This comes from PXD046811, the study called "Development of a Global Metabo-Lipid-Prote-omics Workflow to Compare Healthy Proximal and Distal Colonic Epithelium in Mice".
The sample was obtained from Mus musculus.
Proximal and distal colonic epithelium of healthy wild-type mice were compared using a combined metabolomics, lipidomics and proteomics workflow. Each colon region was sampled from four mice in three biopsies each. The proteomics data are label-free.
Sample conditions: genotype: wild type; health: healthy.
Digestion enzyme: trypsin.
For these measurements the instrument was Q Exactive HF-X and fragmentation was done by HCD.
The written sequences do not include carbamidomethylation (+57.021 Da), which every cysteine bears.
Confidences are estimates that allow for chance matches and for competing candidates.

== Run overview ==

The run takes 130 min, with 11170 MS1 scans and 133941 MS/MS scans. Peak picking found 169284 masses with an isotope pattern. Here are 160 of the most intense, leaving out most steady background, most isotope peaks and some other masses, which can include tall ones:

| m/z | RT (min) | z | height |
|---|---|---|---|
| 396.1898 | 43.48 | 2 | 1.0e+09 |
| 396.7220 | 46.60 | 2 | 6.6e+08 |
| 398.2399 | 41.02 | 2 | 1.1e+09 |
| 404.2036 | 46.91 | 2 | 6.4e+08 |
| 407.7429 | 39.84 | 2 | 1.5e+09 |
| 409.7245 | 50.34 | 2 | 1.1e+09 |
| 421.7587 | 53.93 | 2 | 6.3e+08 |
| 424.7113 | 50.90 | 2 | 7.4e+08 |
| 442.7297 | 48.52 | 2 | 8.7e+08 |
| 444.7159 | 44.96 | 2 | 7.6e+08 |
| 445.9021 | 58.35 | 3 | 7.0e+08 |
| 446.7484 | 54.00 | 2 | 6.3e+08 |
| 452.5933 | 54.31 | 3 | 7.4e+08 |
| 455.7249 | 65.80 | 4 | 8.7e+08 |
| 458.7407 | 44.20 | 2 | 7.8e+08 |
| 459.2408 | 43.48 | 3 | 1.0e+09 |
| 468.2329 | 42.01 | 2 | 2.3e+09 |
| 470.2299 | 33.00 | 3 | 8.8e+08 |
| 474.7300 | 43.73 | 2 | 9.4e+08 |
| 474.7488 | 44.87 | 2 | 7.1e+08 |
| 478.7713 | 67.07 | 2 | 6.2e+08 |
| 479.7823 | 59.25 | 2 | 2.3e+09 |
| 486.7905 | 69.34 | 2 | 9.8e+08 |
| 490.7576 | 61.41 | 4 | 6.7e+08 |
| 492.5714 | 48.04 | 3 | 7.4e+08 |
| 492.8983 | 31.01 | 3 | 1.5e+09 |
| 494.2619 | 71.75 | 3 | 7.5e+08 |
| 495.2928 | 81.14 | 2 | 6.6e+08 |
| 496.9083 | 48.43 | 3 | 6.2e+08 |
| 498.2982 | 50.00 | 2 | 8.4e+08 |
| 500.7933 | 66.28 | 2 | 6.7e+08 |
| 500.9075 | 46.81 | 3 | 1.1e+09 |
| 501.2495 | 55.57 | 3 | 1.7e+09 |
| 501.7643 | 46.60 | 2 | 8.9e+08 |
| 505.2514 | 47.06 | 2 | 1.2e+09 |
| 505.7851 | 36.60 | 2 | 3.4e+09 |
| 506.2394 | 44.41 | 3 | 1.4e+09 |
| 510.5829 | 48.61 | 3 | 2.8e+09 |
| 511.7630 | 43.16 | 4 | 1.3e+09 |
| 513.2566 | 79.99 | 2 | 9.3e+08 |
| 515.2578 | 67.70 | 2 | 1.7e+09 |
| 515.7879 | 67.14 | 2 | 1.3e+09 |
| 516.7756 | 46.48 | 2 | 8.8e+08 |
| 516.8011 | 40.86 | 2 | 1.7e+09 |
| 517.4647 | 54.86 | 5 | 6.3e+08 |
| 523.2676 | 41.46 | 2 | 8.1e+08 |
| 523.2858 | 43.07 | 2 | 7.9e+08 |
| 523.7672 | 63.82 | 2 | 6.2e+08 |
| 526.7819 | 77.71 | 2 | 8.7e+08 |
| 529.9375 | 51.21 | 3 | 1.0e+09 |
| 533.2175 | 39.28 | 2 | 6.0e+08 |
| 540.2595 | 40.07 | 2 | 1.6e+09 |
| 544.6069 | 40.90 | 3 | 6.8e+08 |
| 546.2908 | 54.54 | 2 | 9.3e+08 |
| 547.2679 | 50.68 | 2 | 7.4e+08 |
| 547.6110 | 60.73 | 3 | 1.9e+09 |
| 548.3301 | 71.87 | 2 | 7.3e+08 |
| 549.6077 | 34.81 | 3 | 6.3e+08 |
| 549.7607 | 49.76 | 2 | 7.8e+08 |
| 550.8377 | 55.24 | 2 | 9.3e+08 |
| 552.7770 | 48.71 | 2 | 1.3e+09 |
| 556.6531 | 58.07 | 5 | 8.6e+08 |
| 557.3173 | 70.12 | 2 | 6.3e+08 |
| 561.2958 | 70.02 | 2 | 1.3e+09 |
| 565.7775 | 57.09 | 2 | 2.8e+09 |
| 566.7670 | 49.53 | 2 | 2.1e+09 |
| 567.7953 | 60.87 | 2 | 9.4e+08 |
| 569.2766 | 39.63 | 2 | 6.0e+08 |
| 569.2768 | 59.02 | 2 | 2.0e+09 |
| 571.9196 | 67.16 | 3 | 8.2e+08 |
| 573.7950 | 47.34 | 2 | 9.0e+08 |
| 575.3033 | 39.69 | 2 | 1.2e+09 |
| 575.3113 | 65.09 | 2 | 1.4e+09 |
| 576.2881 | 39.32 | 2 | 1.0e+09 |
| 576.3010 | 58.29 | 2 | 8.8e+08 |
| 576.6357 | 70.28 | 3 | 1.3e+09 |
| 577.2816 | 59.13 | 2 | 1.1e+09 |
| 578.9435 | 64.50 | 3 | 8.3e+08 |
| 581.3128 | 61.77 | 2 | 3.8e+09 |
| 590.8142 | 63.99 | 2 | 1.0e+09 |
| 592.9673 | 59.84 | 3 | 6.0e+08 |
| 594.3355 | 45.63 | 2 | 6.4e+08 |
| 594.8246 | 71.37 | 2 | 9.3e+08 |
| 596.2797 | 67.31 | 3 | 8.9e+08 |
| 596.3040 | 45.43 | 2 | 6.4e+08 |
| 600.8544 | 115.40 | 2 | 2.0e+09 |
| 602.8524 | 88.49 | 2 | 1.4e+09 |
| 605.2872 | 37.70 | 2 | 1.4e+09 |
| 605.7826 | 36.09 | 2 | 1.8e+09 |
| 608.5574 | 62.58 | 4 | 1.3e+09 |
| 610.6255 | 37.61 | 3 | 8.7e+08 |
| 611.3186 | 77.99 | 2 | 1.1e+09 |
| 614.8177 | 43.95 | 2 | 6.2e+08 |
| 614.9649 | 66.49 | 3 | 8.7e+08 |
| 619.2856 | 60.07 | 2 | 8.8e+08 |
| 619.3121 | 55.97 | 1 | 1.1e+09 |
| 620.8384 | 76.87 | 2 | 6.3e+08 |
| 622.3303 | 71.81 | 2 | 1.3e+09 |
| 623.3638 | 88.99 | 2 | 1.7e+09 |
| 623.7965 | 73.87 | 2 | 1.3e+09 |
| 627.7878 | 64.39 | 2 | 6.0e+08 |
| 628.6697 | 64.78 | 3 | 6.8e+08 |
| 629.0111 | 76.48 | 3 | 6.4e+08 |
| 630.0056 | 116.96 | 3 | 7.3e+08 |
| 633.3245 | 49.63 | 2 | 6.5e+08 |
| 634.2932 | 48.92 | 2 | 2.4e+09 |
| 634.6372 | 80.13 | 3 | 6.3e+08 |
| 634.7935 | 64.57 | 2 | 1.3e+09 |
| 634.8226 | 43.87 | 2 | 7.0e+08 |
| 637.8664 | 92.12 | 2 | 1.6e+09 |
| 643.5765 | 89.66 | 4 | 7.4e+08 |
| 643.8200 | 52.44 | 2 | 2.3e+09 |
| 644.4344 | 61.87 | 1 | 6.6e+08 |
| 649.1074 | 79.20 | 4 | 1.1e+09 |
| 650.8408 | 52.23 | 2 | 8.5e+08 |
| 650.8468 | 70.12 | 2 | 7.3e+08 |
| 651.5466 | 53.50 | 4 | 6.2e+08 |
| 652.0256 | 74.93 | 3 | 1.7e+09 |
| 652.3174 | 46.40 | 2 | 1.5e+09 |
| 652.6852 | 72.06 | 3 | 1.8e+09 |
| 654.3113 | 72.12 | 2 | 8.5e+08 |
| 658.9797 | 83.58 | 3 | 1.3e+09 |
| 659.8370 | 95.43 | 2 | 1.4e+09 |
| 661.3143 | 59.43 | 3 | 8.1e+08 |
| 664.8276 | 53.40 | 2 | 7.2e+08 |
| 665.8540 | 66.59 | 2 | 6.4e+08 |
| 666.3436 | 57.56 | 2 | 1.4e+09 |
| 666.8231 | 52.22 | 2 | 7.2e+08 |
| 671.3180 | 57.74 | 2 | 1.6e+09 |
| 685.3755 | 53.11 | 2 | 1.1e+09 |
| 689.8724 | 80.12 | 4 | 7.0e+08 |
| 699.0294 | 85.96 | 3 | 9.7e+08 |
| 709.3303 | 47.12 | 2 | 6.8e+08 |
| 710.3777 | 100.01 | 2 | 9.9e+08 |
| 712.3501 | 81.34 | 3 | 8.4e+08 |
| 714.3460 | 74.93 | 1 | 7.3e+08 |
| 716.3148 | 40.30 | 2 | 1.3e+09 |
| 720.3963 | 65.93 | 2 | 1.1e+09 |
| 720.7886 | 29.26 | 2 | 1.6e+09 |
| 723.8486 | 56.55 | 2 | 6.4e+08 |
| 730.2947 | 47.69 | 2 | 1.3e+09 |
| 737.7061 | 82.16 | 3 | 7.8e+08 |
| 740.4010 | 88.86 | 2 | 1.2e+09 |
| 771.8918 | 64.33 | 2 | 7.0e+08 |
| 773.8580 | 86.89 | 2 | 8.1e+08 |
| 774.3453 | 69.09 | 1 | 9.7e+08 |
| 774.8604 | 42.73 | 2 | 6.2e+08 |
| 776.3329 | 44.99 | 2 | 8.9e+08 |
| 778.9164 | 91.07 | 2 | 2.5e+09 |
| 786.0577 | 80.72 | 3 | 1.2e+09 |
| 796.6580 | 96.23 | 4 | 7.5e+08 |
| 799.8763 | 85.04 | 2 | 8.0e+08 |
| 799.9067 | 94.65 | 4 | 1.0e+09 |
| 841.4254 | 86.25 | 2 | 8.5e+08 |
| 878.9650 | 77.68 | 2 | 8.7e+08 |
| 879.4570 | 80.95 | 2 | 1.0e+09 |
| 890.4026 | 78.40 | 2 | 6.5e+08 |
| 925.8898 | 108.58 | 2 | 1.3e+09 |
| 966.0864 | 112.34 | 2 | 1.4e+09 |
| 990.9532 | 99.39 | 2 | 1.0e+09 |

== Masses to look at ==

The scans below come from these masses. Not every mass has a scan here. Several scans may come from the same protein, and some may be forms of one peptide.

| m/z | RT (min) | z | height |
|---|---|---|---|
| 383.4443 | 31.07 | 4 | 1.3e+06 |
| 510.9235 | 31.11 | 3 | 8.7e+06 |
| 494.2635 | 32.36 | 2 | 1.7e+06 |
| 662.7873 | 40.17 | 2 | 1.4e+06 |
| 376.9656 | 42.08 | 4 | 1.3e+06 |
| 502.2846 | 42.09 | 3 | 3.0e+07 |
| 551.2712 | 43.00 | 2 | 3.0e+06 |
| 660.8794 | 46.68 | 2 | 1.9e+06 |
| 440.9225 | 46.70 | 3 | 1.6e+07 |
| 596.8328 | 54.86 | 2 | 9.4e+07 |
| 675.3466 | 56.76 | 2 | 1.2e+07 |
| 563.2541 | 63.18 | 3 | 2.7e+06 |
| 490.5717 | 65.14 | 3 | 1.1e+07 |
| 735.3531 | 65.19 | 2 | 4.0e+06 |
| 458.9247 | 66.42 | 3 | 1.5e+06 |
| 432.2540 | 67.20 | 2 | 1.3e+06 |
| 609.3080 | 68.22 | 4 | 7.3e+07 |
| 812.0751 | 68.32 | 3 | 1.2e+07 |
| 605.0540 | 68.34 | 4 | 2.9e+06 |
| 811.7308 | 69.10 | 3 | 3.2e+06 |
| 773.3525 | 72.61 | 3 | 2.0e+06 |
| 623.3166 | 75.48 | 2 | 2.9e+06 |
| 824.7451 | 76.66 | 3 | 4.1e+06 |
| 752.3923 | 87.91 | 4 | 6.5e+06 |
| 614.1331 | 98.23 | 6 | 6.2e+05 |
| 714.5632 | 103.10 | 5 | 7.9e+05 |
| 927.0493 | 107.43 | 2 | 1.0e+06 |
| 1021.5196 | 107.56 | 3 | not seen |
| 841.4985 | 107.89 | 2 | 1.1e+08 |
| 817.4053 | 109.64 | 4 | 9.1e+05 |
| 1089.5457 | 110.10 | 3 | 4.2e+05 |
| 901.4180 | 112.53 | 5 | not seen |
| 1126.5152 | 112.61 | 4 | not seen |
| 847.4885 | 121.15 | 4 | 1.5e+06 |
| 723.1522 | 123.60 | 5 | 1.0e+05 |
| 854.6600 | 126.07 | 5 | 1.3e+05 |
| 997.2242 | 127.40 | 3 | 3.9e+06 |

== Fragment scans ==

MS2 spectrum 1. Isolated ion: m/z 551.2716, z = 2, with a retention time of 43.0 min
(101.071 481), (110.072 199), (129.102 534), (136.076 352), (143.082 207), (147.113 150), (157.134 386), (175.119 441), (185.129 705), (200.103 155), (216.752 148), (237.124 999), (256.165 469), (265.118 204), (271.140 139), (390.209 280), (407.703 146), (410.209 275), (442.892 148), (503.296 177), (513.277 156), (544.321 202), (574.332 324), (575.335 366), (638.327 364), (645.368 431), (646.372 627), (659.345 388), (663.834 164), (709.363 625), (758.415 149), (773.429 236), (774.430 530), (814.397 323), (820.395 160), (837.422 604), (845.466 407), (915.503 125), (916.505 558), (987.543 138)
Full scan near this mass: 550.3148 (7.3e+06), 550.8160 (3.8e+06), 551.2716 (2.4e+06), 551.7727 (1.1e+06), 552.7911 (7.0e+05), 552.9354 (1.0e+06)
Marked peaks:
mz,ion
175.12,y1
638.33,y6
709.36,y7
837.42,y8
265.12,b2
820.40,y8-NH3
410.21,y8-H2O^2
237.12,a2
101.07,immonium Q
136.08,immonium Y
Sequences that fit:
#1 TYQASSAAFR [probable]
Source protein: Protein FAM168A (Fam168a, Q8BGZ2)

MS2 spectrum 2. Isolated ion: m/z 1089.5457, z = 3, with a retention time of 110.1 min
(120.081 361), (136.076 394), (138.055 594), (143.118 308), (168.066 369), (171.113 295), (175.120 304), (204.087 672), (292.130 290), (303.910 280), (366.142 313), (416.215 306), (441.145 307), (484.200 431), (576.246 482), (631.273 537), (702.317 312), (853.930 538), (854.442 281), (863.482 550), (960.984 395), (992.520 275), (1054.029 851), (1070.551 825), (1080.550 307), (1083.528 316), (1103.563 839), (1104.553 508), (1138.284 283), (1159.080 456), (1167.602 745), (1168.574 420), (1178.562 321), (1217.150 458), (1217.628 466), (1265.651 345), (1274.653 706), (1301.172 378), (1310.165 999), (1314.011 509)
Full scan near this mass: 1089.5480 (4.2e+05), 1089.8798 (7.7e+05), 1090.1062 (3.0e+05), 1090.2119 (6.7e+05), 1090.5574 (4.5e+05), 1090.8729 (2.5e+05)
Marked peaks:
mz,ion
175.12,y1
863.48,y7
992.52,y8
853.93,y14^2
960.98,y16^2
1054.03,y18^2
1103.56,y19^2
1167.60,y20^2
1217.15,y21^2
1274.65,y22^2
1310.17,y23^2
171.11,b2
1159.08,y20-NH3^2
1265.65,y22-H2O^2
1301.17,y23-H2O^2
484.20,b5-NH3
631.27,b6-NH3
702.32,b7-NH3
143.12,a2
1083.53,precursor-H2O^3
120.08,immonium F
Sequences that fit:
#1 GLTDNFADVQVSVVDCPDLTKEPFTFPVR [probable]
Source protein: Ester hydrolase C11orf54 homolog (Q91V76)

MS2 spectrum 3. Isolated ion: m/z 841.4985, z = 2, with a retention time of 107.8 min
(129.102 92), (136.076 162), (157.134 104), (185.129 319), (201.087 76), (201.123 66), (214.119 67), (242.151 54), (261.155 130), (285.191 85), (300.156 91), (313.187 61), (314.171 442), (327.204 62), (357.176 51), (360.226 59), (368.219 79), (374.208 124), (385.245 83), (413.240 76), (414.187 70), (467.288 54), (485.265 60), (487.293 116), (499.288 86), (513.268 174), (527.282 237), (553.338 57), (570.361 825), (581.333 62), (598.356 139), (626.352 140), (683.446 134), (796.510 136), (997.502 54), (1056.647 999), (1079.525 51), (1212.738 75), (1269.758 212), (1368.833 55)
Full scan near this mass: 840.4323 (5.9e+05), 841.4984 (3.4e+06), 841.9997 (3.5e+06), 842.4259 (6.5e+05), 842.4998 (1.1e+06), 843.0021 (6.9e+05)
Marked peaks:
mz,ion
261.16,y2
360.23,y3
570.36,y5
683.45,y6
1056.65,y9
1212.74,y11
1269.76,y12
1368.83,y13
185.13,b2
314.17,b3
413.24,b4
527.28,b6
626.35,b7
129.10,y1-H2O
553.34,y5-NH3
598.36,y11-NH3^2
157.13,a2
385.25,a4
499.29,a6
201.09,internal AE
214.12,internal VN
300.16,internal AEV
313.19,internal VGGV
327.20,internal LVN
357.18,internal AEVG
374.21,internal PYL
487.29,internal PYLL
136.08,immonium Y
Sequences that fit:
#1 IAEVGGVPYLLPLVNK [secure]
Source protein: Ester hydrolase C11orf54 homolog (Q91V76)

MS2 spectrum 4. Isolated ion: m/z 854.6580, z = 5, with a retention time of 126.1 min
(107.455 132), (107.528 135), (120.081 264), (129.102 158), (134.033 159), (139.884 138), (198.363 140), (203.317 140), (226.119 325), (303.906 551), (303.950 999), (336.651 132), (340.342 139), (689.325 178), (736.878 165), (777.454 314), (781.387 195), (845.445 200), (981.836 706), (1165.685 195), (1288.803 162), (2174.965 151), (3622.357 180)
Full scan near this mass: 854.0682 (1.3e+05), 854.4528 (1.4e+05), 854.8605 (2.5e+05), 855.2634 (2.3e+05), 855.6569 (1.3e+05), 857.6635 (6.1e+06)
Marked peaks: none made
Sequences that fit: not identified

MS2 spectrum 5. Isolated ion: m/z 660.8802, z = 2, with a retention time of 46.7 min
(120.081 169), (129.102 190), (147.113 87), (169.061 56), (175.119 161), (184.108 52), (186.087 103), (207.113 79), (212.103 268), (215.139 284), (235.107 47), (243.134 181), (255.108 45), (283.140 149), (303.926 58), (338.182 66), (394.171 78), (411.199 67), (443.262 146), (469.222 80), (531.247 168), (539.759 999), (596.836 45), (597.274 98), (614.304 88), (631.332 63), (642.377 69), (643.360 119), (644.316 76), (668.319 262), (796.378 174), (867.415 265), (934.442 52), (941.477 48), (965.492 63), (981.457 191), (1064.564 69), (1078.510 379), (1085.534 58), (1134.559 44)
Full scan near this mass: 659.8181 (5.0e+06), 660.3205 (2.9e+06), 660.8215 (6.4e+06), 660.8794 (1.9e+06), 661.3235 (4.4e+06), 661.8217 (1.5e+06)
Marked peaks:
mz,ion
147.11,y1
965.49,y8
1064.56,y9
596.84,y10^2
129.10,y1-H2O
Sequences that fit:
#1 KKVYDLNEIAK [probable]
Source protein: Ester hydrolase C11orf54 homolog (Q91V76)

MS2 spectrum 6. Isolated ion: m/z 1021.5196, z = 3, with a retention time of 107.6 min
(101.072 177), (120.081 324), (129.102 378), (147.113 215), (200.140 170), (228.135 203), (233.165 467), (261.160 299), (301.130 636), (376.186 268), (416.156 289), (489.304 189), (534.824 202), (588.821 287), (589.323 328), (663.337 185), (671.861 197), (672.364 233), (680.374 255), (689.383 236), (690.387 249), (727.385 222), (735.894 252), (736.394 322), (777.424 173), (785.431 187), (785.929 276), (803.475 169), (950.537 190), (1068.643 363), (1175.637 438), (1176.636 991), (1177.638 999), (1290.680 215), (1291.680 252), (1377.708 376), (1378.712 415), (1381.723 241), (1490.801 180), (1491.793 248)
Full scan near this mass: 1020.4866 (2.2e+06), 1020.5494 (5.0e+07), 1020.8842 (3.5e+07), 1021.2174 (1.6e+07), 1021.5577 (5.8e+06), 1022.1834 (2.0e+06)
Marked peaks:
mz,ion
147.11,y1
1068.64,y10
534.82,y10^2
1381.72,y26^2
301.13,b2
416.16,b3
129.10,y1-H2O
200.14,y2-H2O
101.07,immonium Q
120.08,immonium F
Sequences that fit:
#1 YHDFGCALLANLFASEGQPGKVIEVQAK [uncertain]
Source protein: Ester hydrolase C11orf54 homolog (Q91V76), if the peptide is right

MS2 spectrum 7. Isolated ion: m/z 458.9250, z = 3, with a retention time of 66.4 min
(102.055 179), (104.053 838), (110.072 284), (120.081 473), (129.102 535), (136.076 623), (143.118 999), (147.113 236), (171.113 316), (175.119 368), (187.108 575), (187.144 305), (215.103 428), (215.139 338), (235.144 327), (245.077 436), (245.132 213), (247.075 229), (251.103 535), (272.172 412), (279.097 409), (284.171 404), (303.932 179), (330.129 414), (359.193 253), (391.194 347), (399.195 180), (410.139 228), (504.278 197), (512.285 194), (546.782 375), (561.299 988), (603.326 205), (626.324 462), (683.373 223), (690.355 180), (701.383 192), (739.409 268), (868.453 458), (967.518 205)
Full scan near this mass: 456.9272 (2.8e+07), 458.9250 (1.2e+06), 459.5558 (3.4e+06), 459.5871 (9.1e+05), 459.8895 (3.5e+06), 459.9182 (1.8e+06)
Marked peaks:
mz,ion
175.12,y1
391.19,y3
504.28,y4
561.30,y5
701.38,b7
683.37,b7-H2O
102.06,immonium E
Sequences that fit:
#1 KSELAATLGLSER [probable]
Source protein: Homeobox protein CDX-2 (Cdx2, P43241)
Apparently also in the isolation window: MDYVEINIDHK (3+), giving y1 147.11, b2 247.08, y2 284.17, b3 410.14, y4 512.29, y5 626.32, y6 739.41, y7 868.45, y8 967.52

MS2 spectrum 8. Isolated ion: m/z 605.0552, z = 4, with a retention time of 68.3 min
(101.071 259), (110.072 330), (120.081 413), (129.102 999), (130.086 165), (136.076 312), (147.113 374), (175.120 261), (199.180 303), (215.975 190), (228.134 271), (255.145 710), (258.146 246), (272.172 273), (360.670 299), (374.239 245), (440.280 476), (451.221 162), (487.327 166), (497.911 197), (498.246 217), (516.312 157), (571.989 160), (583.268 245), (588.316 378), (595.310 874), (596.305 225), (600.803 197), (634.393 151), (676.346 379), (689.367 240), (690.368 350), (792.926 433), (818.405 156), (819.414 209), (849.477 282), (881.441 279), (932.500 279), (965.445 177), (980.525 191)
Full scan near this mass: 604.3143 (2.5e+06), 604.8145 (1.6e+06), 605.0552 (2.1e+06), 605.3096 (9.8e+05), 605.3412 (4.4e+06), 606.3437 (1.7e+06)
Marked peaks:
mz,ion
147.11,y1
374.24,y3
487.33,y4
634.39,y5
849.48,y8
980.53,y9
129.10,y1-H2O
130.09,y1-NH3
258.15,y2-NH3
600.80,precursor-NH3^4
101.07,immonium Q
110.07,immonium H
120.08,immonium F
136.08,immonium Y
Sequences that fit:
#1 (-17.03)-QTLEEHYGDKPVGMGGTFIVQK [probable]
Source protein: Ester hydrolase C11orf54 homolog (Q91V76)

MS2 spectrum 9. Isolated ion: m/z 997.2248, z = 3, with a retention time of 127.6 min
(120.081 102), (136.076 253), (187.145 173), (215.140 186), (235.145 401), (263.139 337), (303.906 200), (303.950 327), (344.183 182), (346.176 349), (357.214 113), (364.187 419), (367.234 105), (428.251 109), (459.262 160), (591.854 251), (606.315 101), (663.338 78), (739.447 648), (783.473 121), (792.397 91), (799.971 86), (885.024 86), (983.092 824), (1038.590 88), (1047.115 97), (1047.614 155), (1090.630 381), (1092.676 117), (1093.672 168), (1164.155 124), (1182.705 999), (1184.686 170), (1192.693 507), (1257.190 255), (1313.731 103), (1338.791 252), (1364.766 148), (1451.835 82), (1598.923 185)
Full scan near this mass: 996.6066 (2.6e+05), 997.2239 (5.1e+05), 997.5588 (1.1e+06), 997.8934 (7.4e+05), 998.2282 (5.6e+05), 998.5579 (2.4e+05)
Marked peaks:
mz,ion
739.45,y7
1182.71,y11
591.85,y11^2
1338.79,y13
1598.92,y15
799.97,y15^2
885.02,y17^2
983.09,y19^2
1047.12,y20^2
1090.63,y21^2
1164.16,y22^2
1192.69,y23^2
1257.19,y24^2
1313.73,y25^2
263.14,b2
364.19,b3
606.32,b5
663.34,b6
1038.59,y20-NH3^2
346.18,b3-H2O
459.26,b4-H2O
792.40,b7-H2O
235.15,a2
187.15,internal TL-CO
215.14,internal TL
344.18,internal TLE
367.23,internal PVAV
120.08,immonium F
136.08,immonium Y
1047.61,y20^2 M+1
Sequences that fit:
#1 YVTLEGFSQPVAVFLGVPFAKPPLGSLR [probable]
Source protein: Liver carboxylesterase 1 (Ces1, Q8VCC2)

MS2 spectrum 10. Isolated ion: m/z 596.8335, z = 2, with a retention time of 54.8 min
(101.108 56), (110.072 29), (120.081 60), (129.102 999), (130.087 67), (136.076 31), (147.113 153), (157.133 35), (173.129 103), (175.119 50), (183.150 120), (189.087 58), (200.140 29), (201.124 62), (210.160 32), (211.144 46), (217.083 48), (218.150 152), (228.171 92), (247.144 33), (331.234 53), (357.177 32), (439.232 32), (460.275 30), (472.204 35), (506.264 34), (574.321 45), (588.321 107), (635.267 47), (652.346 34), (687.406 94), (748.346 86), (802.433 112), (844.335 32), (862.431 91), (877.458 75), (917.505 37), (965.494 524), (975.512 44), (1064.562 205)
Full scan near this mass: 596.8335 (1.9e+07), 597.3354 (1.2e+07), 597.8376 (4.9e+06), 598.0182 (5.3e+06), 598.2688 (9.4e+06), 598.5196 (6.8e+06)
Relative to scan 5, the neutral mass is about 128.09 Da lighter. The peaks in common include that scan's y1, y8 and y9.
Marked peaks:
mz,ion
147.11,y1
218.15,y2
331.23,y3
460.28,y4
574.32,y5
687.41,y6
802.43,y7
965.49,y8
1064.56,y9
228.17,b2
506.26,b4
862.43,b7
975.51,b8
129.10,y1-H2O
130.09,y1-NH3
200.14,y2-H2O
201.12,y2-NH3
210.16,b2-H2O
211.14,b2-NH3
101.11,a1
588.32,precursor-NH3^2
357.18,internal LNE
472.20,internal DLNE
136.08,immonium Y
Sequences that fit:
#1 KVYDLNEIAK [secure]
Source protein: Ester hydrolase C11orf54 homolog (Q91V76)

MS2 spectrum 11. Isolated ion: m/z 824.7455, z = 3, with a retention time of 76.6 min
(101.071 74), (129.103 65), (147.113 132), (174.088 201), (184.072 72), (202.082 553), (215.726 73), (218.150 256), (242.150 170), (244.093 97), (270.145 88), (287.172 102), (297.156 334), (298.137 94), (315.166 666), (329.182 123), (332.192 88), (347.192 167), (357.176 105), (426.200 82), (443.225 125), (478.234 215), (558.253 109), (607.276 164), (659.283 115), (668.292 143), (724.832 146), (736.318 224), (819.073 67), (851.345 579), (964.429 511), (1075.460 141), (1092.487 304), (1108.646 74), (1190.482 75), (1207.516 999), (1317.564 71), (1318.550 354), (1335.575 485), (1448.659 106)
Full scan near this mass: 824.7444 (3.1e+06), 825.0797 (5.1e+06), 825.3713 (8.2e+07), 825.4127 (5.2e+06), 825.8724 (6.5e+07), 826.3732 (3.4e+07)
Marked peaks:
mz,ion
147.11,y1
129.10,y1-H2O
101.07,a1
819.07,precursor-NH3^3
Sequences that fit:
#1 QMIAIADENQNHHLEPEEILK [uncertain]
Source protein: 45 kDa calcium-binding protein (Sdf4, Q61112), if the peptide is right

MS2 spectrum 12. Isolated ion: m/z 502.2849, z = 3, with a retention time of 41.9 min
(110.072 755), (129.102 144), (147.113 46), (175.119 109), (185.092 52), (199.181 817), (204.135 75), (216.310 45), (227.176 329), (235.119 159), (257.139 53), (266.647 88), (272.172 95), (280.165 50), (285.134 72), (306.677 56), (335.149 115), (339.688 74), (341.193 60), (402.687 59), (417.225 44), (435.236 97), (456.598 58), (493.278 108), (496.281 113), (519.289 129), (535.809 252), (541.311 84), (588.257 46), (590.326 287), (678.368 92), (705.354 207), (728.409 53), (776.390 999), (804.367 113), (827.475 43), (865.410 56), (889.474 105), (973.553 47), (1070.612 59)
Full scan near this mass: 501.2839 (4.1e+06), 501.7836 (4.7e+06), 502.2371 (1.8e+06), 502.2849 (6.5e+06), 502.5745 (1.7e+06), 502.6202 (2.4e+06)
Marked peaks:
mz,ion
147.11,y1
204.14,y2
341.19,y3
541.31,y5
678.37,y6
339.69,y6^2
973.55,y9
1070.61,y10
535.81,y10^2
456.60,y13^3
235.12,b2
435.24,b4
266.65,b5^2
728.41,b7
827.48,b8
129.10,y1-H2O
417.23,b4-H2O
496.28,precursor-H2O^3
110.07,immonium H
Sequences that fit:
#1 HPSLPPVVHTVHGK [secure]
Source protein: Liver carboxylesterase 1 (Ces1, Q8VCC2)

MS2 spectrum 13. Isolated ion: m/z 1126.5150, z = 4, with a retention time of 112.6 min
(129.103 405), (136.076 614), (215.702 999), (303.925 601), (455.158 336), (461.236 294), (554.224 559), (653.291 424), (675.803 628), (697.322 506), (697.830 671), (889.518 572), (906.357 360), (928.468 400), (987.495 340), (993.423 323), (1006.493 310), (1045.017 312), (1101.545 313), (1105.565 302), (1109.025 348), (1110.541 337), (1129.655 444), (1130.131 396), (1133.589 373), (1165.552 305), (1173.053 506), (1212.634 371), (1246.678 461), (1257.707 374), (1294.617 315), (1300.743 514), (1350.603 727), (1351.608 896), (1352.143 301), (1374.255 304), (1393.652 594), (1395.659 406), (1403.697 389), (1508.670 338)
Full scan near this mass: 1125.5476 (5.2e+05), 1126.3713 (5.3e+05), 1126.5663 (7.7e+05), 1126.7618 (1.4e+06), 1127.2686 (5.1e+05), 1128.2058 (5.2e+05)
Marked peaks:
mz,ion
461.24,y4
1165.55,y10
1393.65,y12
697.32,y12^2
1508.67,y13
129.10,b2^2
1173.05,b20^2
136.08,immonium Y
697.83,y12^2 M+1
Sequences that fit:
#1 KKEFEELIDSNHDGIVTMEELENYMDPMNEYNALNEAK [uncertain]
Source protein: 45 kDa calcium-binding protein (Sdf4, Q61112), if the peptide is right

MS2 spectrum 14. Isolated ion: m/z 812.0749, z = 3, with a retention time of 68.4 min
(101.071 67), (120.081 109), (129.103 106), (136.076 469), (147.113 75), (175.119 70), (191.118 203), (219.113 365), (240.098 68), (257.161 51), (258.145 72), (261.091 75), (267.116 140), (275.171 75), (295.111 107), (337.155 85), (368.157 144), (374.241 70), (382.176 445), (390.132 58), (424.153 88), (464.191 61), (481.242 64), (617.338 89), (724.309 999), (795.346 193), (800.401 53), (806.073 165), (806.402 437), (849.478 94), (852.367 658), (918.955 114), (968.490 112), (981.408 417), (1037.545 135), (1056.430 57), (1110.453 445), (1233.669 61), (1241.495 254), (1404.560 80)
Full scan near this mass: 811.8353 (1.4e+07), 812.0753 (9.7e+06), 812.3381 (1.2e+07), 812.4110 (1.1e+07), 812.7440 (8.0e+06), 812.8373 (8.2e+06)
Against scan 8, this peptide measures about 17.01 Da heavier. The peaks in common include that scan's y1, y3 and y8.
Marked peaks:
mz,ion
147.11,y1
275.17,y2
374.24,y3
849.48,y8
1037.55,y10
1233.67,y12
617.34,y12^2
129.10,y1-H2O
257.16,y2-H2O
258.15,y2-NH3
1056.43,b9-NH3
101.07,a1
806.07,precursor-H2O^3
806.40,precursor-NH3^3
120.08,immonium F
136.08,immonium Y
Sequences that fit:
#1 QTLEEHYGDKPVGMGGTFIVQK [probable]
Source protein: Ester hydrolase C11orf54 homolog (Q91V76)

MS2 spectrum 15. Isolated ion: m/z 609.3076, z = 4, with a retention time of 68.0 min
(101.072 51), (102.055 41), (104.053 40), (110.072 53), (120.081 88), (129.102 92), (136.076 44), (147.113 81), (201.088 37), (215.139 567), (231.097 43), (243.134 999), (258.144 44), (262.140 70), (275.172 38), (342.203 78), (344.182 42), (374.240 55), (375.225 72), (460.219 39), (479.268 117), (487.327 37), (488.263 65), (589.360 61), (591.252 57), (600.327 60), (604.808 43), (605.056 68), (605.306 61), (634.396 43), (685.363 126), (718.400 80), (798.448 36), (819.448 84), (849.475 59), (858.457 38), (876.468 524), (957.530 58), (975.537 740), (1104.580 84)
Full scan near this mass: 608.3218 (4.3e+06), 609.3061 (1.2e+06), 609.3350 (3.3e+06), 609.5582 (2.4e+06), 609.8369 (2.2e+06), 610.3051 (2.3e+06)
The same neutral mass as scan 14, at another charge and at about the same time. The peaks in common include scan 14's y1, y2, y3 and y8.
Marked peaks:
mz,ion
147.11,y1
275.17,y2
374.24,y3
487.33,y4
634.40,y5
849.48,y8
129.10,y1-H2O
258.14,y2-NH3
101.07,a1
604.81,precursor-H2O^4
605.06,precursor-NH3^4
102.06,immonium E
104.05,immonium M
110.07,immonium H
120.08,immonium F
136.08,immonium Y
605.31,precursor-NH3^4 M+1
Sequences that fit:
#1 QTLEEHYGDKPVGMGGTFIVQK [probable]
Source protein: Ester hydrolase C11orf54 homolog (Q91V76)

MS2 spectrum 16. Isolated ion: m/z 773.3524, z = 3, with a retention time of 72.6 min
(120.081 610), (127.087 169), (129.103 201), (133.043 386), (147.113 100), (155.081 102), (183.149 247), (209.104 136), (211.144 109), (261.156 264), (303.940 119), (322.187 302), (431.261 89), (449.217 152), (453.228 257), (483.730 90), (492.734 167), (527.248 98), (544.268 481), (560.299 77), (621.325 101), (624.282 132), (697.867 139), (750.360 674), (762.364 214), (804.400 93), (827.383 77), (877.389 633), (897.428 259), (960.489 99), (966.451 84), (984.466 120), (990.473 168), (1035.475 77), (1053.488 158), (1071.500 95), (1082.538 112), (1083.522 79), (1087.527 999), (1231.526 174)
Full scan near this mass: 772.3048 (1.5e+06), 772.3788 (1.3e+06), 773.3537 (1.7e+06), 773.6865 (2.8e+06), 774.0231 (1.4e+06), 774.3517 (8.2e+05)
Marked peaks:
mz,ion
147.11,y1
261.16,y2
431.26,y4
560.30,y5
762.36,y7
877.39,y8
990.47,y9
1087.53,y10
544.27,y10^2
624.28,y11^2
209.10,b2
322.19,b3
453.23,b4
750.36,b7
897.43,b8
449.22,b8^2
984.47,b9
492.73,b9^2
1071.50,b10
1231.53,b11
129.10,y1-H2O
966.45,b9-H2O
483.73,b9-H2O^2
1053.49,b10-H2O
527.25,b10-H2O^2
183.15,internal PL-CO
211.14,internal PL
120.08,immonium F
133.04,immonium C(cam)
Sequences that fit:
#1 AHIMPAEFSSCPLN(+0.98)SDEAVNK [secure]
Source protein: Ester hydrolase C11orf54 homolog (Q91V76)

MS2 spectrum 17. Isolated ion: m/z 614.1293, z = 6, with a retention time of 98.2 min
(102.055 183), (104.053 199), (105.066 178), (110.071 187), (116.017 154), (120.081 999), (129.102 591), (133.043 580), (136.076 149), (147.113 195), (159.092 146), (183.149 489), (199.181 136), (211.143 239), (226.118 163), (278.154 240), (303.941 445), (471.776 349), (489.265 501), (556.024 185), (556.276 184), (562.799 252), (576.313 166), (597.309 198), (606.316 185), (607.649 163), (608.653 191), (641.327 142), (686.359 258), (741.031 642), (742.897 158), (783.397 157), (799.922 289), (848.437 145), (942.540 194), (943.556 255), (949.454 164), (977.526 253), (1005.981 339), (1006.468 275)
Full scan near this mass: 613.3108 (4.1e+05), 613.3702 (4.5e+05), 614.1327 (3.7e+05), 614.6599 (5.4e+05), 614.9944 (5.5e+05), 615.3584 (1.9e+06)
Marked peaks:
mz,ion
147.11,y1
278.15,y2
641.33,y9^2
783.40,y12^2
1006.47,y16^2
977.53,b9
489.27,b9^2
562.80,b10^2
606.32,b11^2
129.10,y1-H2O
949.45,y7-H2O
211.14,b2-NH3
597.31,b11-H2O^2
102.06,immonium E
104.05,immonium M
110.07,immonium H
120.08,immonium F
133.04,immonium C(cam)
136.08,immonium Y
159.09,immonium W
Sequences that fit:
#1 VKAHIMPAEFSSCPLN(+0.98)SDEAVNKWLHFYEMK [uncertain]
#2 VKAHIMPAEFSSCPLNSDEAVN(+0.98)KWLHFYEMK [outside chance]
#3 VKAHIMPAEFSSCPLNSDEAVNKWLHFYEMK picked at isotope +1 [outside chance]
Source protein: Ester hydrolase C11orf54 homolog (Q91V76), if the peptide is right

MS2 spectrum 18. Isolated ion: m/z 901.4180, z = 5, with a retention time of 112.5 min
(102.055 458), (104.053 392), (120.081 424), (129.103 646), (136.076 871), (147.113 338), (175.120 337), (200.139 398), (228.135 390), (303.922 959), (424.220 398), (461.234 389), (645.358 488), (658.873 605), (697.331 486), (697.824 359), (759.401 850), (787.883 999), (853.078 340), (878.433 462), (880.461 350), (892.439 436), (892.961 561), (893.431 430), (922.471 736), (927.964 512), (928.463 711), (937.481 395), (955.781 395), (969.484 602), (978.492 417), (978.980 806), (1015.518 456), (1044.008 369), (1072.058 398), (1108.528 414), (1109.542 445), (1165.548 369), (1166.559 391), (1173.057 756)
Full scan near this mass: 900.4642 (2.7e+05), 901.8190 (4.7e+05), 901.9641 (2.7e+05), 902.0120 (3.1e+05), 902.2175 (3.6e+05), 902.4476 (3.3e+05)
Marked peaks:
mz,ion
147.11,y1
461.23,y4
645.36,y6
759.40,y7
922.47,y8
1165.55,y10
697.33,y12^2
129.10,b2^2
878.43,b15^2
927.96,b16^2
978.49,b17^2
1044.01,b18^2
1108.53,b19^2
1173.06,b20^2
200.14,y2-H2O
969.48,b17-H2O^2
228.14,internal LN
102.06,immonium E
104.05,immonium M
120.08,immonium F
136.08,immonium Y
928.46,b16^2 M+1
1166.56,y10 M+1
Sequences that fit:
#1 KKEFEELIDSNHDGIVTMEELENYMDPMNEYNALNEAK [probable]
Source protein: 45 kDa calcium-binding protein (Sdf4, Q61112)

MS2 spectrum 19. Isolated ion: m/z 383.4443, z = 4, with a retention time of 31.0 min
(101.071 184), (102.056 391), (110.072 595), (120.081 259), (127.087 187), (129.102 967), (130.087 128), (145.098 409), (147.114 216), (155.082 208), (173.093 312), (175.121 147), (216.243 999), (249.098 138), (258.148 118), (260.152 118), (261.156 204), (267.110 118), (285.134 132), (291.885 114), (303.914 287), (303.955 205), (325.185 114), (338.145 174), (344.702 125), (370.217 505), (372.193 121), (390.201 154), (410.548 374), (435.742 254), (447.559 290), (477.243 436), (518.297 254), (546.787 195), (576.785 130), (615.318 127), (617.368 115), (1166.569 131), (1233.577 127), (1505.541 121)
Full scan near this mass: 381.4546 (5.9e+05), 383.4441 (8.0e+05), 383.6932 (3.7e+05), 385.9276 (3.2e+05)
Marked peaks:
mz,ion
147.11,y1
261.16,y2
390.20,y3
518.30,y4
617.37,y5
344.70,y6^2
546.79,y9^2
615.32,y10^2
410.55,y10^3
477.24,y12^3
173.09,b2
129.10,y1-H2O
130.09,y1-NH3
372.19,y3-H2O
155.08,b2-H2O
145.10,a2
249.10,internal EH-H2O
258.15,internal KE
267.11,internal EH
285.13,internal HF
338.15,internal AEH
101.07,immonium Q
102.06,immonium E
110.07,immonium H
120.08,immonium F
Sequences that fit:
#1 TAEHFQEAVKENK [secure]
Source protein: 45 kDa calcium-binding protein (Sdf4, Q61112)

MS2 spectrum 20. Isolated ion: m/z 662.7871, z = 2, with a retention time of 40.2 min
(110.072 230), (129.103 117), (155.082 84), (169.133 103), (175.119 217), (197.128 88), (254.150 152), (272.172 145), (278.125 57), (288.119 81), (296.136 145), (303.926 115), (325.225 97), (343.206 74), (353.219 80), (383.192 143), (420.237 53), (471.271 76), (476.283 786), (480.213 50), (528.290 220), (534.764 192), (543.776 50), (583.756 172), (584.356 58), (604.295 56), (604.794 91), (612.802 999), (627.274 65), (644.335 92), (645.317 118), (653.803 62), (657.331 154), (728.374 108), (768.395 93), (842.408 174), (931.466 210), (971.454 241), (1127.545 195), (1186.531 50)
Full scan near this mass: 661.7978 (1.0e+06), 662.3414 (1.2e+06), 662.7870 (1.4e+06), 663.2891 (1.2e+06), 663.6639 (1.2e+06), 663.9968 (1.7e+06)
Marked peaks:
mz,ion
175.12,y1
272.17,y2
343.21,y3
584.36,y5
583.76,y9^2
627.27,y10^2
296.14,b3
768.40,y7-H3PO4
931.47,y8-H3PO4
534.76,y9-H3PO4^2
278.13,b3-H2O
110.07,immonium H
Sequences that fit:
#1 ASHYS(+79.97)DQLAPR [secure]
Source protein: Protein transport protein Sec16A (Sec16a, E9QAT4)

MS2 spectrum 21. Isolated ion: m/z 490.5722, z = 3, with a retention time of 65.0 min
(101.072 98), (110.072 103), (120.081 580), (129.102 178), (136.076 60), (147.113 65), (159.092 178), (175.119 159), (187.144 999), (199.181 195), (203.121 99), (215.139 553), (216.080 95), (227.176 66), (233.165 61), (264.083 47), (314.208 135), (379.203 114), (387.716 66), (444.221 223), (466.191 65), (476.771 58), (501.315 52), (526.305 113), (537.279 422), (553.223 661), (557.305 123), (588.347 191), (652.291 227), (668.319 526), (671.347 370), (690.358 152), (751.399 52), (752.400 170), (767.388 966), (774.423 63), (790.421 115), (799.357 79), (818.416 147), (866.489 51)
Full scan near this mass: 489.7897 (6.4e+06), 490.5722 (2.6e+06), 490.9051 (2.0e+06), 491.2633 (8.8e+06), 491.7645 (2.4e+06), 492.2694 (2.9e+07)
Marked peaks:
mz,ion
175.12,y1
466.19,y3
553.22,y4
652.29,y5
799.36,y6
444.22,b4
557.31,b5
671.35,b6
818.42,b7
790.42,a7
120.08,immonium F
Sequences that fit:
#1 RTGELNFVSCMR [secure]
Source protein: Ester hydrolase C11orf54 homolog (Q91V76)

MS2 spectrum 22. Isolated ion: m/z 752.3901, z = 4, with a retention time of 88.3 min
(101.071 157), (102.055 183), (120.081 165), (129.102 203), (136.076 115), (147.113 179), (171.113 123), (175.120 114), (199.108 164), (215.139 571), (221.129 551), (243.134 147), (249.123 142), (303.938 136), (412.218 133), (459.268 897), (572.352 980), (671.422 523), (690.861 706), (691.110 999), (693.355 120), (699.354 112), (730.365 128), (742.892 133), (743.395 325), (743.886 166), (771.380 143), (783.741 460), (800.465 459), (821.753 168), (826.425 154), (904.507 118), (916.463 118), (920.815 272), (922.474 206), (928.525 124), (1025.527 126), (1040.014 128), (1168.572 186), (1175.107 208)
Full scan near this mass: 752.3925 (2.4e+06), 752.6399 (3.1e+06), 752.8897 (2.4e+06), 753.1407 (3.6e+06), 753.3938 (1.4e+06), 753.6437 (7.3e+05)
Marked peaks:
mz,ion
175.12,y1
459.27,y4
572.35,y5
671.42,y6
800.47,y7
928.53,y8
243.13,b2
1040.01,b18^2
1168.57,b20^2
916.46,b16-NH3^2
102.06,a1
215.14,a2
171.11,internal LG
101.07,immonium Q
Sequences that fit:
#1 EIAEAIKNHEELKVDEETQEVLGNLR [probable]
Source protein: 45 kDa calcium-binding protein (Sdf4, Q61112)

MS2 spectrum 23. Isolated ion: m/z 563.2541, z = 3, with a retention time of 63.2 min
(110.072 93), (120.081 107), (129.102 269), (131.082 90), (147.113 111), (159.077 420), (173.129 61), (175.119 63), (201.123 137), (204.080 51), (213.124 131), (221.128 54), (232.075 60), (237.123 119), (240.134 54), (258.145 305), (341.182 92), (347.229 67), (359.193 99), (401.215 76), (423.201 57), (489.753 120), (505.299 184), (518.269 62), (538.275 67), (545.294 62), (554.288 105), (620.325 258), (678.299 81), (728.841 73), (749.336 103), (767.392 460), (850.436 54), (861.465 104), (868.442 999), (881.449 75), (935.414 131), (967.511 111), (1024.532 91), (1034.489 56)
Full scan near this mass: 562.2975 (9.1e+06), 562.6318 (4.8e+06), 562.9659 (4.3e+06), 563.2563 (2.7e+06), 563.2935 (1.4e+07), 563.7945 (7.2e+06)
Marked peaks:
mz,ion
175.12,y1
518.27,y5
678.30,y6
749.34,y7
935.41,y8
1034.49,y9
728.84,y13^2
232.08,b2
204.08,a2
110.07,immonium H
Sequences that fit:
#1 ACDLGHVWACANASR [probable]
Source protein: Cytochrome c oxidase assembly factor 7 (Coa7, Q921H9)

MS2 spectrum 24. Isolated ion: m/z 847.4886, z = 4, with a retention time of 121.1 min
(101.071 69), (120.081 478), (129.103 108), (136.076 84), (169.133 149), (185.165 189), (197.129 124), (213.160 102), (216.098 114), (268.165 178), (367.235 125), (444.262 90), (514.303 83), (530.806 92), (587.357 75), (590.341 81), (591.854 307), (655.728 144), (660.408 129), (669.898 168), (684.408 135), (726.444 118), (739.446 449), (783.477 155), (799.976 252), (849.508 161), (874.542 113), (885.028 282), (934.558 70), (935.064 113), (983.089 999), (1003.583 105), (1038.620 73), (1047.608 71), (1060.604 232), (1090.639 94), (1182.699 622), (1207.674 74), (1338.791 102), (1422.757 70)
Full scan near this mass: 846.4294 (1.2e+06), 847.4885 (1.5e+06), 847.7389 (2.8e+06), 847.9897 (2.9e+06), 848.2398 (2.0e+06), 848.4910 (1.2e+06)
Against scan 9, the neutral mass is about 397.27 Da heavier. The peaks in common include scan 9's y7, y11, y11^2, y13, y15^2, y17^2, y19^2 and y21^2. Shifted by that mass: that scan's b2 to 660.41 (b6 here), b5 to 1003.58 (b9 here), b6 to 1060.60 (b10 here).
Marked peaks:
mz,ion
739.45,y7
1182.70,y11
591.85,y11^2
1338.79,y13
669.90,y13^2
726.44,y14^2
799.98,y15^2
849.51,y16^2
885.03,y17^2
934.56,y18^2
983.09,y19^2
655.73,y19^3
1090.64,y21^2
213.16,b2
660.41,b6
874.54,b8
1003.58,b9
1060.60,b10
530.81,b10^2
1207.67,b11
1422.76,b13
185.17,a2
169.13,internal PV-CO
197.13,internal PV
216.10,internal SQ
268.17,internal PVA
367.24,internal PVAV
444.26,internal PFAK
514.30,internal PVAVF
101.07,immonium Q
120.08,immonium F
136.08,immonium Y
935.06,y18^2 M+1
Sequences that fit:
#1 VLGKYVTLEGFSQPVAVFLGVPFAKPPLGSLR [probable]
Source protein: Liver carboxylesterase 1 (Ces1, Q8VCC2)

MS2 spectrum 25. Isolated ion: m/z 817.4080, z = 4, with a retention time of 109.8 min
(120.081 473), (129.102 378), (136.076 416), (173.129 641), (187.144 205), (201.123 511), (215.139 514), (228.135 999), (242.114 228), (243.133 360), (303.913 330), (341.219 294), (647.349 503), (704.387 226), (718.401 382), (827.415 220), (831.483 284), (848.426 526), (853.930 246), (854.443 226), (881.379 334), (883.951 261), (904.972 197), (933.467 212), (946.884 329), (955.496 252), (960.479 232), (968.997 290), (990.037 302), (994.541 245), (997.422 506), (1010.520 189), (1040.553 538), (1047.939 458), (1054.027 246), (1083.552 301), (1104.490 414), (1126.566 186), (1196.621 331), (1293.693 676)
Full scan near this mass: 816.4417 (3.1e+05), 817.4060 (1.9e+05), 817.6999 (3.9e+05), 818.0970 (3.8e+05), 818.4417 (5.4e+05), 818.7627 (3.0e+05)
Marked peaks:
mz,ion
853.93,y14^2
1010.52,y17^2
1054.03,y18^2
120.08,immonium F
Sequences that fit:
#1 GLTDNFADVQVSVVDCPDLTKEPFTFPVR [uncertain]
Source protein: Ester hydrolase C11orf54 homolog (Q91V76), if the peptide is right
Apparently also in the isolation window: INLPIQTFSALNFR (2+), giving b2 228.14, b3 341.22, y8 955.50, y9 1083.55, y11 1293.69

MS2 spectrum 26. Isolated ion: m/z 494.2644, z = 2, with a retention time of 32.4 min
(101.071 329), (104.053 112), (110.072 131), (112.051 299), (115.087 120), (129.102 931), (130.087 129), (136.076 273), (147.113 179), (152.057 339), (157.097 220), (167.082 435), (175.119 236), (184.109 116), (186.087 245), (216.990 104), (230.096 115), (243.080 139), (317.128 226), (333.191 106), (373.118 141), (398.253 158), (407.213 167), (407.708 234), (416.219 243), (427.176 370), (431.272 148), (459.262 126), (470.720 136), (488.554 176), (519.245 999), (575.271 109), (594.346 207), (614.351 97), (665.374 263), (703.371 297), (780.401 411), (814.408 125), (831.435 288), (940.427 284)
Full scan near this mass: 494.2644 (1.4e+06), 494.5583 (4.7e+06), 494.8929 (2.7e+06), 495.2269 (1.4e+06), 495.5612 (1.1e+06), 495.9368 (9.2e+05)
Marked peaks:
mz,ion
147.11,y1
703.37,y6
831.44,y7
416.22,y7^2
157.10,b2
130.09,y1-NH3
814.41,y7-NH3
407.21,y7-H2O^2
407.71,y7-NH3^2
129.10,a2
101.07,immonium Q
Sequences that fit:
#1 GVQADRVDK [uncertain]
Source protein: Src substrate cortactin (Cttn, Q60598), if the peptide is right

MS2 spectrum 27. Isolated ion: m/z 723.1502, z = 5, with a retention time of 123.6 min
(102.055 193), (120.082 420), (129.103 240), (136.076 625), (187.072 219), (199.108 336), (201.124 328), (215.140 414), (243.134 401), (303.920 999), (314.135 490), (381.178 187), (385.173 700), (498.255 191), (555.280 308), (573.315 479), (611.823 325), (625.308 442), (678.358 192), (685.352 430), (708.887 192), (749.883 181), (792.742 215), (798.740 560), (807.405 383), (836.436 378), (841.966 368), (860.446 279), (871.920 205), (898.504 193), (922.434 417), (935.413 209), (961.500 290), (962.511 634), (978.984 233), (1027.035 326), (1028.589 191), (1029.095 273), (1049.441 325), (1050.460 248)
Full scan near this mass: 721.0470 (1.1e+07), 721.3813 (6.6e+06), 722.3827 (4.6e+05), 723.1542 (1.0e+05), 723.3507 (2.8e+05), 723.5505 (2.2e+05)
Marked peaks:
mz,ion
625.31,y5
555.28,y9^2
611.82,y10^2
685.35,y11^2
749.88,y12^2
807.41,y13^2
871.92,y14^2
922.43,y15^2
978.98,y16^2
935.41,b7
1049.44,b8
381.18,internal PPAD
102.06,immonium E
120.08,immonium F
136.08,immonium Y
Sequences that fit:
#1 DRWYQADNPPADLLLTEDEFLSFLHPEHSR [probable]
Source protein: 45 kDa calcium-binding protein (Sdf4, Q61112)

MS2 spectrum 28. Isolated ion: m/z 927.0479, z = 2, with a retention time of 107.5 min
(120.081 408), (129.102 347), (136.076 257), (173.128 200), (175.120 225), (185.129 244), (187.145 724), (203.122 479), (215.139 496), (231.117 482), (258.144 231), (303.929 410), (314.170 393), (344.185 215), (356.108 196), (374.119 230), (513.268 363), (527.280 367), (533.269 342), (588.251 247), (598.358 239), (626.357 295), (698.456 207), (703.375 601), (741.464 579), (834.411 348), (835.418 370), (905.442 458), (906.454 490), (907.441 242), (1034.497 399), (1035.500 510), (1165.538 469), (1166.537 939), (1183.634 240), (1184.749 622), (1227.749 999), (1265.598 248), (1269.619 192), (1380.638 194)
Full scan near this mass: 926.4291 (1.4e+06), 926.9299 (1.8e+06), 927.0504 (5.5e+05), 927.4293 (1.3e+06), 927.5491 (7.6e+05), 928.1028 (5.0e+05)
Marked peaks:
mz,ion
741.46,y6
1227.75,y10
185.13,b2
314.17,b3
527.28,b6
626.36,b7
129.10,y1-H2O
598.36,a7
136.08,immonium Y
Sequences that fit:
#1 IAEVGGVPYLLPLVNK(+43.01)K [outside chance]
Source protein: Ester hydrolase C11orf54 homolog (Q91V76), if the peptide is right

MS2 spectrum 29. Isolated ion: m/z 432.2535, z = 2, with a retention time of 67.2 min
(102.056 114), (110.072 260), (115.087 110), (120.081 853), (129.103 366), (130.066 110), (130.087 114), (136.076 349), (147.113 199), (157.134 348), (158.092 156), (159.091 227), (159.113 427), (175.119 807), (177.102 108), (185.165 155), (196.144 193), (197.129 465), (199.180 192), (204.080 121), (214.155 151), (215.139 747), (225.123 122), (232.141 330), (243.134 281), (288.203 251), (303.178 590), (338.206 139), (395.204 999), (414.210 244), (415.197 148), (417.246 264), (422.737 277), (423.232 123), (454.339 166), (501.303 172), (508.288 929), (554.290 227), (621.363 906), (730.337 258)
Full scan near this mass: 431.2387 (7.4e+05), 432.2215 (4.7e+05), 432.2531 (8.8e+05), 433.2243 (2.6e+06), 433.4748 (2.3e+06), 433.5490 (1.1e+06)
Marked peaks:
mz,ion
175.12,y1
232.14,y2
395.20,y3
508.29,y4
243.13,b2
158.09,y1-NH3
225.12,b2-H2O
338.21,b3-H2O
102.06,a1
215.14,a2
136.08,immonium Y
Sequences that fit:
#1 ELLLYGR [probable]
Source protein: Protein transport protein Sec16A (Sec16a, E9QAT4)

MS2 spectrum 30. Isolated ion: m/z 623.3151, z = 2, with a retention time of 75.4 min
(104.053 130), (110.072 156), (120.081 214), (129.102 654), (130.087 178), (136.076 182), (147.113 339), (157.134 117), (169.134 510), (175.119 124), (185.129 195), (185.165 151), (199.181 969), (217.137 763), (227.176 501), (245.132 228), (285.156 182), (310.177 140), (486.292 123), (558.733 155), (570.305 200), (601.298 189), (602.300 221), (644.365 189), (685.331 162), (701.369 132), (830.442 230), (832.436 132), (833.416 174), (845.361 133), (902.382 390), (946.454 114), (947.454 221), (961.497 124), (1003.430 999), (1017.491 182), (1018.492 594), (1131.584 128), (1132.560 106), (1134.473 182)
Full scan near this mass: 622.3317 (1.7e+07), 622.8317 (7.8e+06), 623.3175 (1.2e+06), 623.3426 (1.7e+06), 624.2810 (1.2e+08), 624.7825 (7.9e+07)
Marked peaks:
mz,ion
147.11,y1
486.29,y4
644.37,y6
830.44,y7
961.50,y8
1132.56,y10
285.16,b3
129.10,y1-H2O
130.09,y1-NH3
104.05,immonium M
Sequences that fit:
#1 IGNMWASPELK [probable]
Source protein: Protein transport protein Sec16A (Sec16a, E9QAT4)
Apparently also in the isolation window: LMTGCDFTFR (2+), giving y1 175.12, b2 245.13, y4 570.31, y5 685.33, y6 845.36, y7 902.38, y8 1003.43, y9 1134.47

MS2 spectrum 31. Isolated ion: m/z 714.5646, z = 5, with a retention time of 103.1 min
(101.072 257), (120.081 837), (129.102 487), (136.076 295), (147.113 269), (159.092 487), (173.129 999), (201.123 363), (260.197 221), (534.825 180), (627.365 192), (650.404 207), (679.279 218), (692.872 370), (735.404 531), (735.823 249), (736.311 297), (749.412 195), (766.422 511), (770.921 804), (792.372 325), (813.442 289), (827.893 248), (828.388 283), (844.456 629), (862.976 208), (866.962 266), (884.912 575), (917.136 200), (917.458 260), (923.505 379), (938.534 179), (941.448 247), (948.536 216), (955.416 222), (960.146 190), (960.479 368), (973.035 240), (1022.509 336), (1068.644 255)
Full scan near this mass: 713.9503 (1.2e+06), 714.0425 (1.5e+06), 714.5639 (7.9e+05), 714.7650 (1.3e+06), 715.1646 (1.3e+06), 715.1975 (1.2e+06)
Marked peaks:
mz,ion
147.11,y1
1068.64,y10
534.83,y10^2
627.37,y12^2
735.40,y14^2
770.92,y15^2
844.46,y16^2
735.82,b12^2
792.37,b13^2
827.89,b14^2
884.91,b15^2
941.45,b16^2
129.10,y1-H2O
201.12,y2-NH3
101.07,immonium Q
120.08,immonium F
136.08,immonium Y
828.39,b14^2 M+1
Sequences that fit:
#1 YSQKYHDFGCALLANLFASEGQPGKVIEVQAK [probable]
Source protein: Ester hydrolase C11orf54 homolog (Q91V76)

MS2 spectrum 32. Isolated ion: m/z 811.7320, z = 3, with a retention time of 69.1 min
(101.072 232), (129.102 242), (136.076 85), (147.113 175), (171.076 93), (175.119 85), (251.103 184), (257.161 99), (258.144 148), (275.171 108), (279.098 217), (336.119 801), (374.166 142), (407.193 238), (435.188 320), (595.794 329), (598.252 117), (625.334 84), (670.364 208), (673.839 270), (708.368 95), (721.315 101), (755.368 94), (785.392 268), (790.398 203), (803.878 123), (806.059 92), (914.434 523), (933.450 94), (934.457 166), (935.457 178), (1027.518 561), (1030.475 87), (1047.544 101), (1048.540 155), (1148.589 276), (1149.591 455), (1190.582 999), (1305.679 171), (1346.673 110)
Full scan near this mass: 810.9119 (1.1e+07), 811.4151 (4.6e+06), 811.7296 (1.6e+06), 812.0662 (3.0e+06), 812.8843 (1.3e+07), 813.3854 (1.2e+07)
Marked peaks:
mz,ion
147.11,y1
275.17,y2
625.33,y12^2
721.32,b6
1030.48,b19^2
129.10,y1-H2O
257.16,y2-H2O
258.14,y2-NH3
790.40,precursor-CH4SO^3
806.06,precursor-NH3^3
101.07,immonium Q
136.08,immonium Y
Sequences that fit:
#1 (-17.03)-QTLEEHYGDKPVGM(+15.99)GGTFIVQK [uncertain]
Source protein: Ester hydrolase C11orf54 homolog (Q91V76), if the peptide is right

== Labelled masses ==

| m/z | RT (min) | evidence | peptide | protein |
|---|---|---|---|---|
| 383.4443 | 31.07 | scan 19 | TAEHFQEAVKENK | Sdf4 |
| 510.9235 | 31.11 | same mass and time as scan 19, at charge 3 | TAEHFQEAVKENK | Sdf4 |
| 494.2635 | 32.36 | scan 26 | GVQADRVDK (uncertain) | Cttn, if the peptide is right |
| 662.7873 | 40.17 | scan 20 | ASHYS(+79.97)DQLAPR | Sec16a |
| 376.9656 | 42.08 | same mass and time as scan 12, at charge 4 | HPSLPPVVHTVHGK | Ces1 |
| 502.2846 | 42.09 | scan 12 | HPSLPPVVHTVHGK | Ces1 |
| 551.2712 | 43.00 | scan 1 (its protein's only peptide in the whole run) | TYQASSAAFR | Fam168a (rests on one peptide) |
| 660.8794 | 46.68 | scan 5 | KKVYDLNEIAK | Ester hydrolase C11orf54 homolog (Q91V76) |
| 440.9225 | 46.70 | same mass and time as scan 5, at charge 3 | KKVYDLNEIAK | Ester hydrolase C11orf54 homolog (Q91V76) |
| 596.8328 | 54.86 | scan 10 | KVYDLNEIAK | Ester hydrolase C11orf54 homolog (Q91V76) |
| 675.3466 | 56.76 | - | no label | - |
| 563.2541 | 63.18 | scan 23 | ACDLGHVWACANASR | Coa7 |
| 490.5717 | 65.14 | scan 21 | RTGELNFVSCMR | Ester hydrolase C11orf54 homolog (Q91V76) |
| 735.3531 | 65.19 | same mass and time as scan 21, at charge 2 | RTGELNFVSCMR | Ester hydrolase C11orf54 homolog (Q91V76) |
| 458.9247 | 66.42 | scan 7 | KSELAATLGLSER | Cdx2 |
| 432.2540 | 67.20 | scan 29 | ELLLYGR | Sec16a |
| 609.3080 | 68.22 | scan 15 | QTLEEHYGDKPVGMGGTFIVQK | Ester hydrolase C11orf54 homolog (Q91V76) |
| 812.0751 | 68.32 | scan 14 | QTLEEHYGDKPVGMGGTFIVQK | Ester hydrolase C11orf54 homolog (Q91V76) |
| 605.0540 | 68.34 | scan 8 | (-17.03)-QTLEEHYGDKPVGMGGTFIVQK | Ester hydrolase C11orf54 homolog (Q91V76) |
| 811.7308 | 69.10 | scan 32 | (-17.03)-QTLEEHYGDKPVGM(+15.99)GGTFIVQK (uncertain) | Ester hydrolase C11orf54 homolog (Q91V76), if the peptide is right |
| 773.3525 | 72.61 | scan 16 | AHIMPAEFSSCPLN(+0.98)SDEAVNK | Ester hydrolase C11orf54 homolog (Q91V76) |
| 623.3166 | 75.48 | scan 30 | IGNMWASPELK | Sec16a |
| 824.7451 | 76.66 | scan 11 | QMIAIADENQNHHLEPEEILK (uncertain) | Sdf4, if the peptide is right |
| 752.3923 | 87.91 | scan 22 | EIAEAIKNHEELKVDEETQEVLGNLR | Sdf4 |
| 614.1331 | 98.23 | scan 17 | VKAHIMPAEFSSCPLN(+0.98)SDEAVNKWLHFYEMK (only a guess) | Ester hydrolase C11orf54 homolog (Q91V76), if the peptide is right |
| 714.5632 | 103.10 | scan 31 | YSQKYHDFGCALLANLFASEGQPGKVIEVQAK | Ester hydrolase C11orf54 homolog (Q91V76) |
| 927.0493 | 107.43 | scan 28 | IAEVGGVPYLLPLVNK(+43.01)K (only a guess) | Ester hydrolase C11orf54 homolog (Q91V76), if the peptide is right |
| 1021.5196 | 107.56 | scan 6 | YHDFGCALLANLFASEGQPGKVIEVQAK (uncertain) | Ester hydrolase C11orf54 homolog (Q91V76), if the peptide is right |
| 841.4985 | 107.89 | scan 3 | IAEVGGVPYLLPLVNK | Ester hydrolase C11orf54 homolog (Q91V76) |
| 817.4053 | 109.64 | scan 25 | GLTDNFADVQVSVVDCPDLTKEPFTFPVR (uncertain) | Ester hydrolase C11orf54 homolog (Q91V76), if the peptide is right |
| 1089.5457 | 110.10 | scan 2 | GLTDNFADVQVSVVDCPDLTKEPFTFPVR | Ester hydrolase C11orf54 homolog (Q91V76) |
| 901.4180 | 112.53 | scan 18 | KKEFEELIDSNHDGIVTMEELENYMDPMNEYNALNEAK | Sdf4 |
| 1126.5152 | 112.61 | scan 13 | KKEFEELIDSNHDGIVTMEELENYMDPMNEYNALNEAK (uncertain) | Sdf4, if the peptide is right |
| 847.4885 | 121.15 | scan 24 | VLGKYVTLEGFSQPVAVFLGVPFAKPPLGSLR | Ces1 |
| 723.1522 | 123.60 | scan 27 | DRWYQADNPPADLLLTEDEFLSFLHPEHSR | Sdf4 |
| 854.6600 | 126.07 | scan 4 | no label | - |
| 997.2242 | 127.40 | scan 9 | YVTLEGFSQPVAVFLGVPFAKPPLGSLR | Ces1 |

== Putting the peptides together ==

- Scans 2, 3, 5, 8, 10, 14, 15, 16, 21 and 31: 8 peptides of Ester hydrolase C11orf54 homolog (Q91V76). These scans cover residues 23-51, 59-85, 145-176, 178-211 and 216-236 of its 315 residues. Scans 6, 17, 25, 28 and 32 may belong here too.
- Scans 9, 12 and 24: 3 peptides of Liver carboxylesterase 1 (Ces1, Q8VCC2). These scans cover residues 19-64 of its 565 residues.
- Scans 18, 19, 22 and 27: 4 peptides of 45 kDa calcium-binding protein (Sdf4, Q61112). These scans cover residues 130-142, 175-230 and 282-319 of its 361 residues. Scans 11 and 13 may belong here too.
- Scans 20, 29 and 30: 3 peptides of Protein transport protein Sec16A (Sec16a, E9QAT4). These scans cover residues 305-315, 1241-1251 and 1638-1644 of its 2357 residues.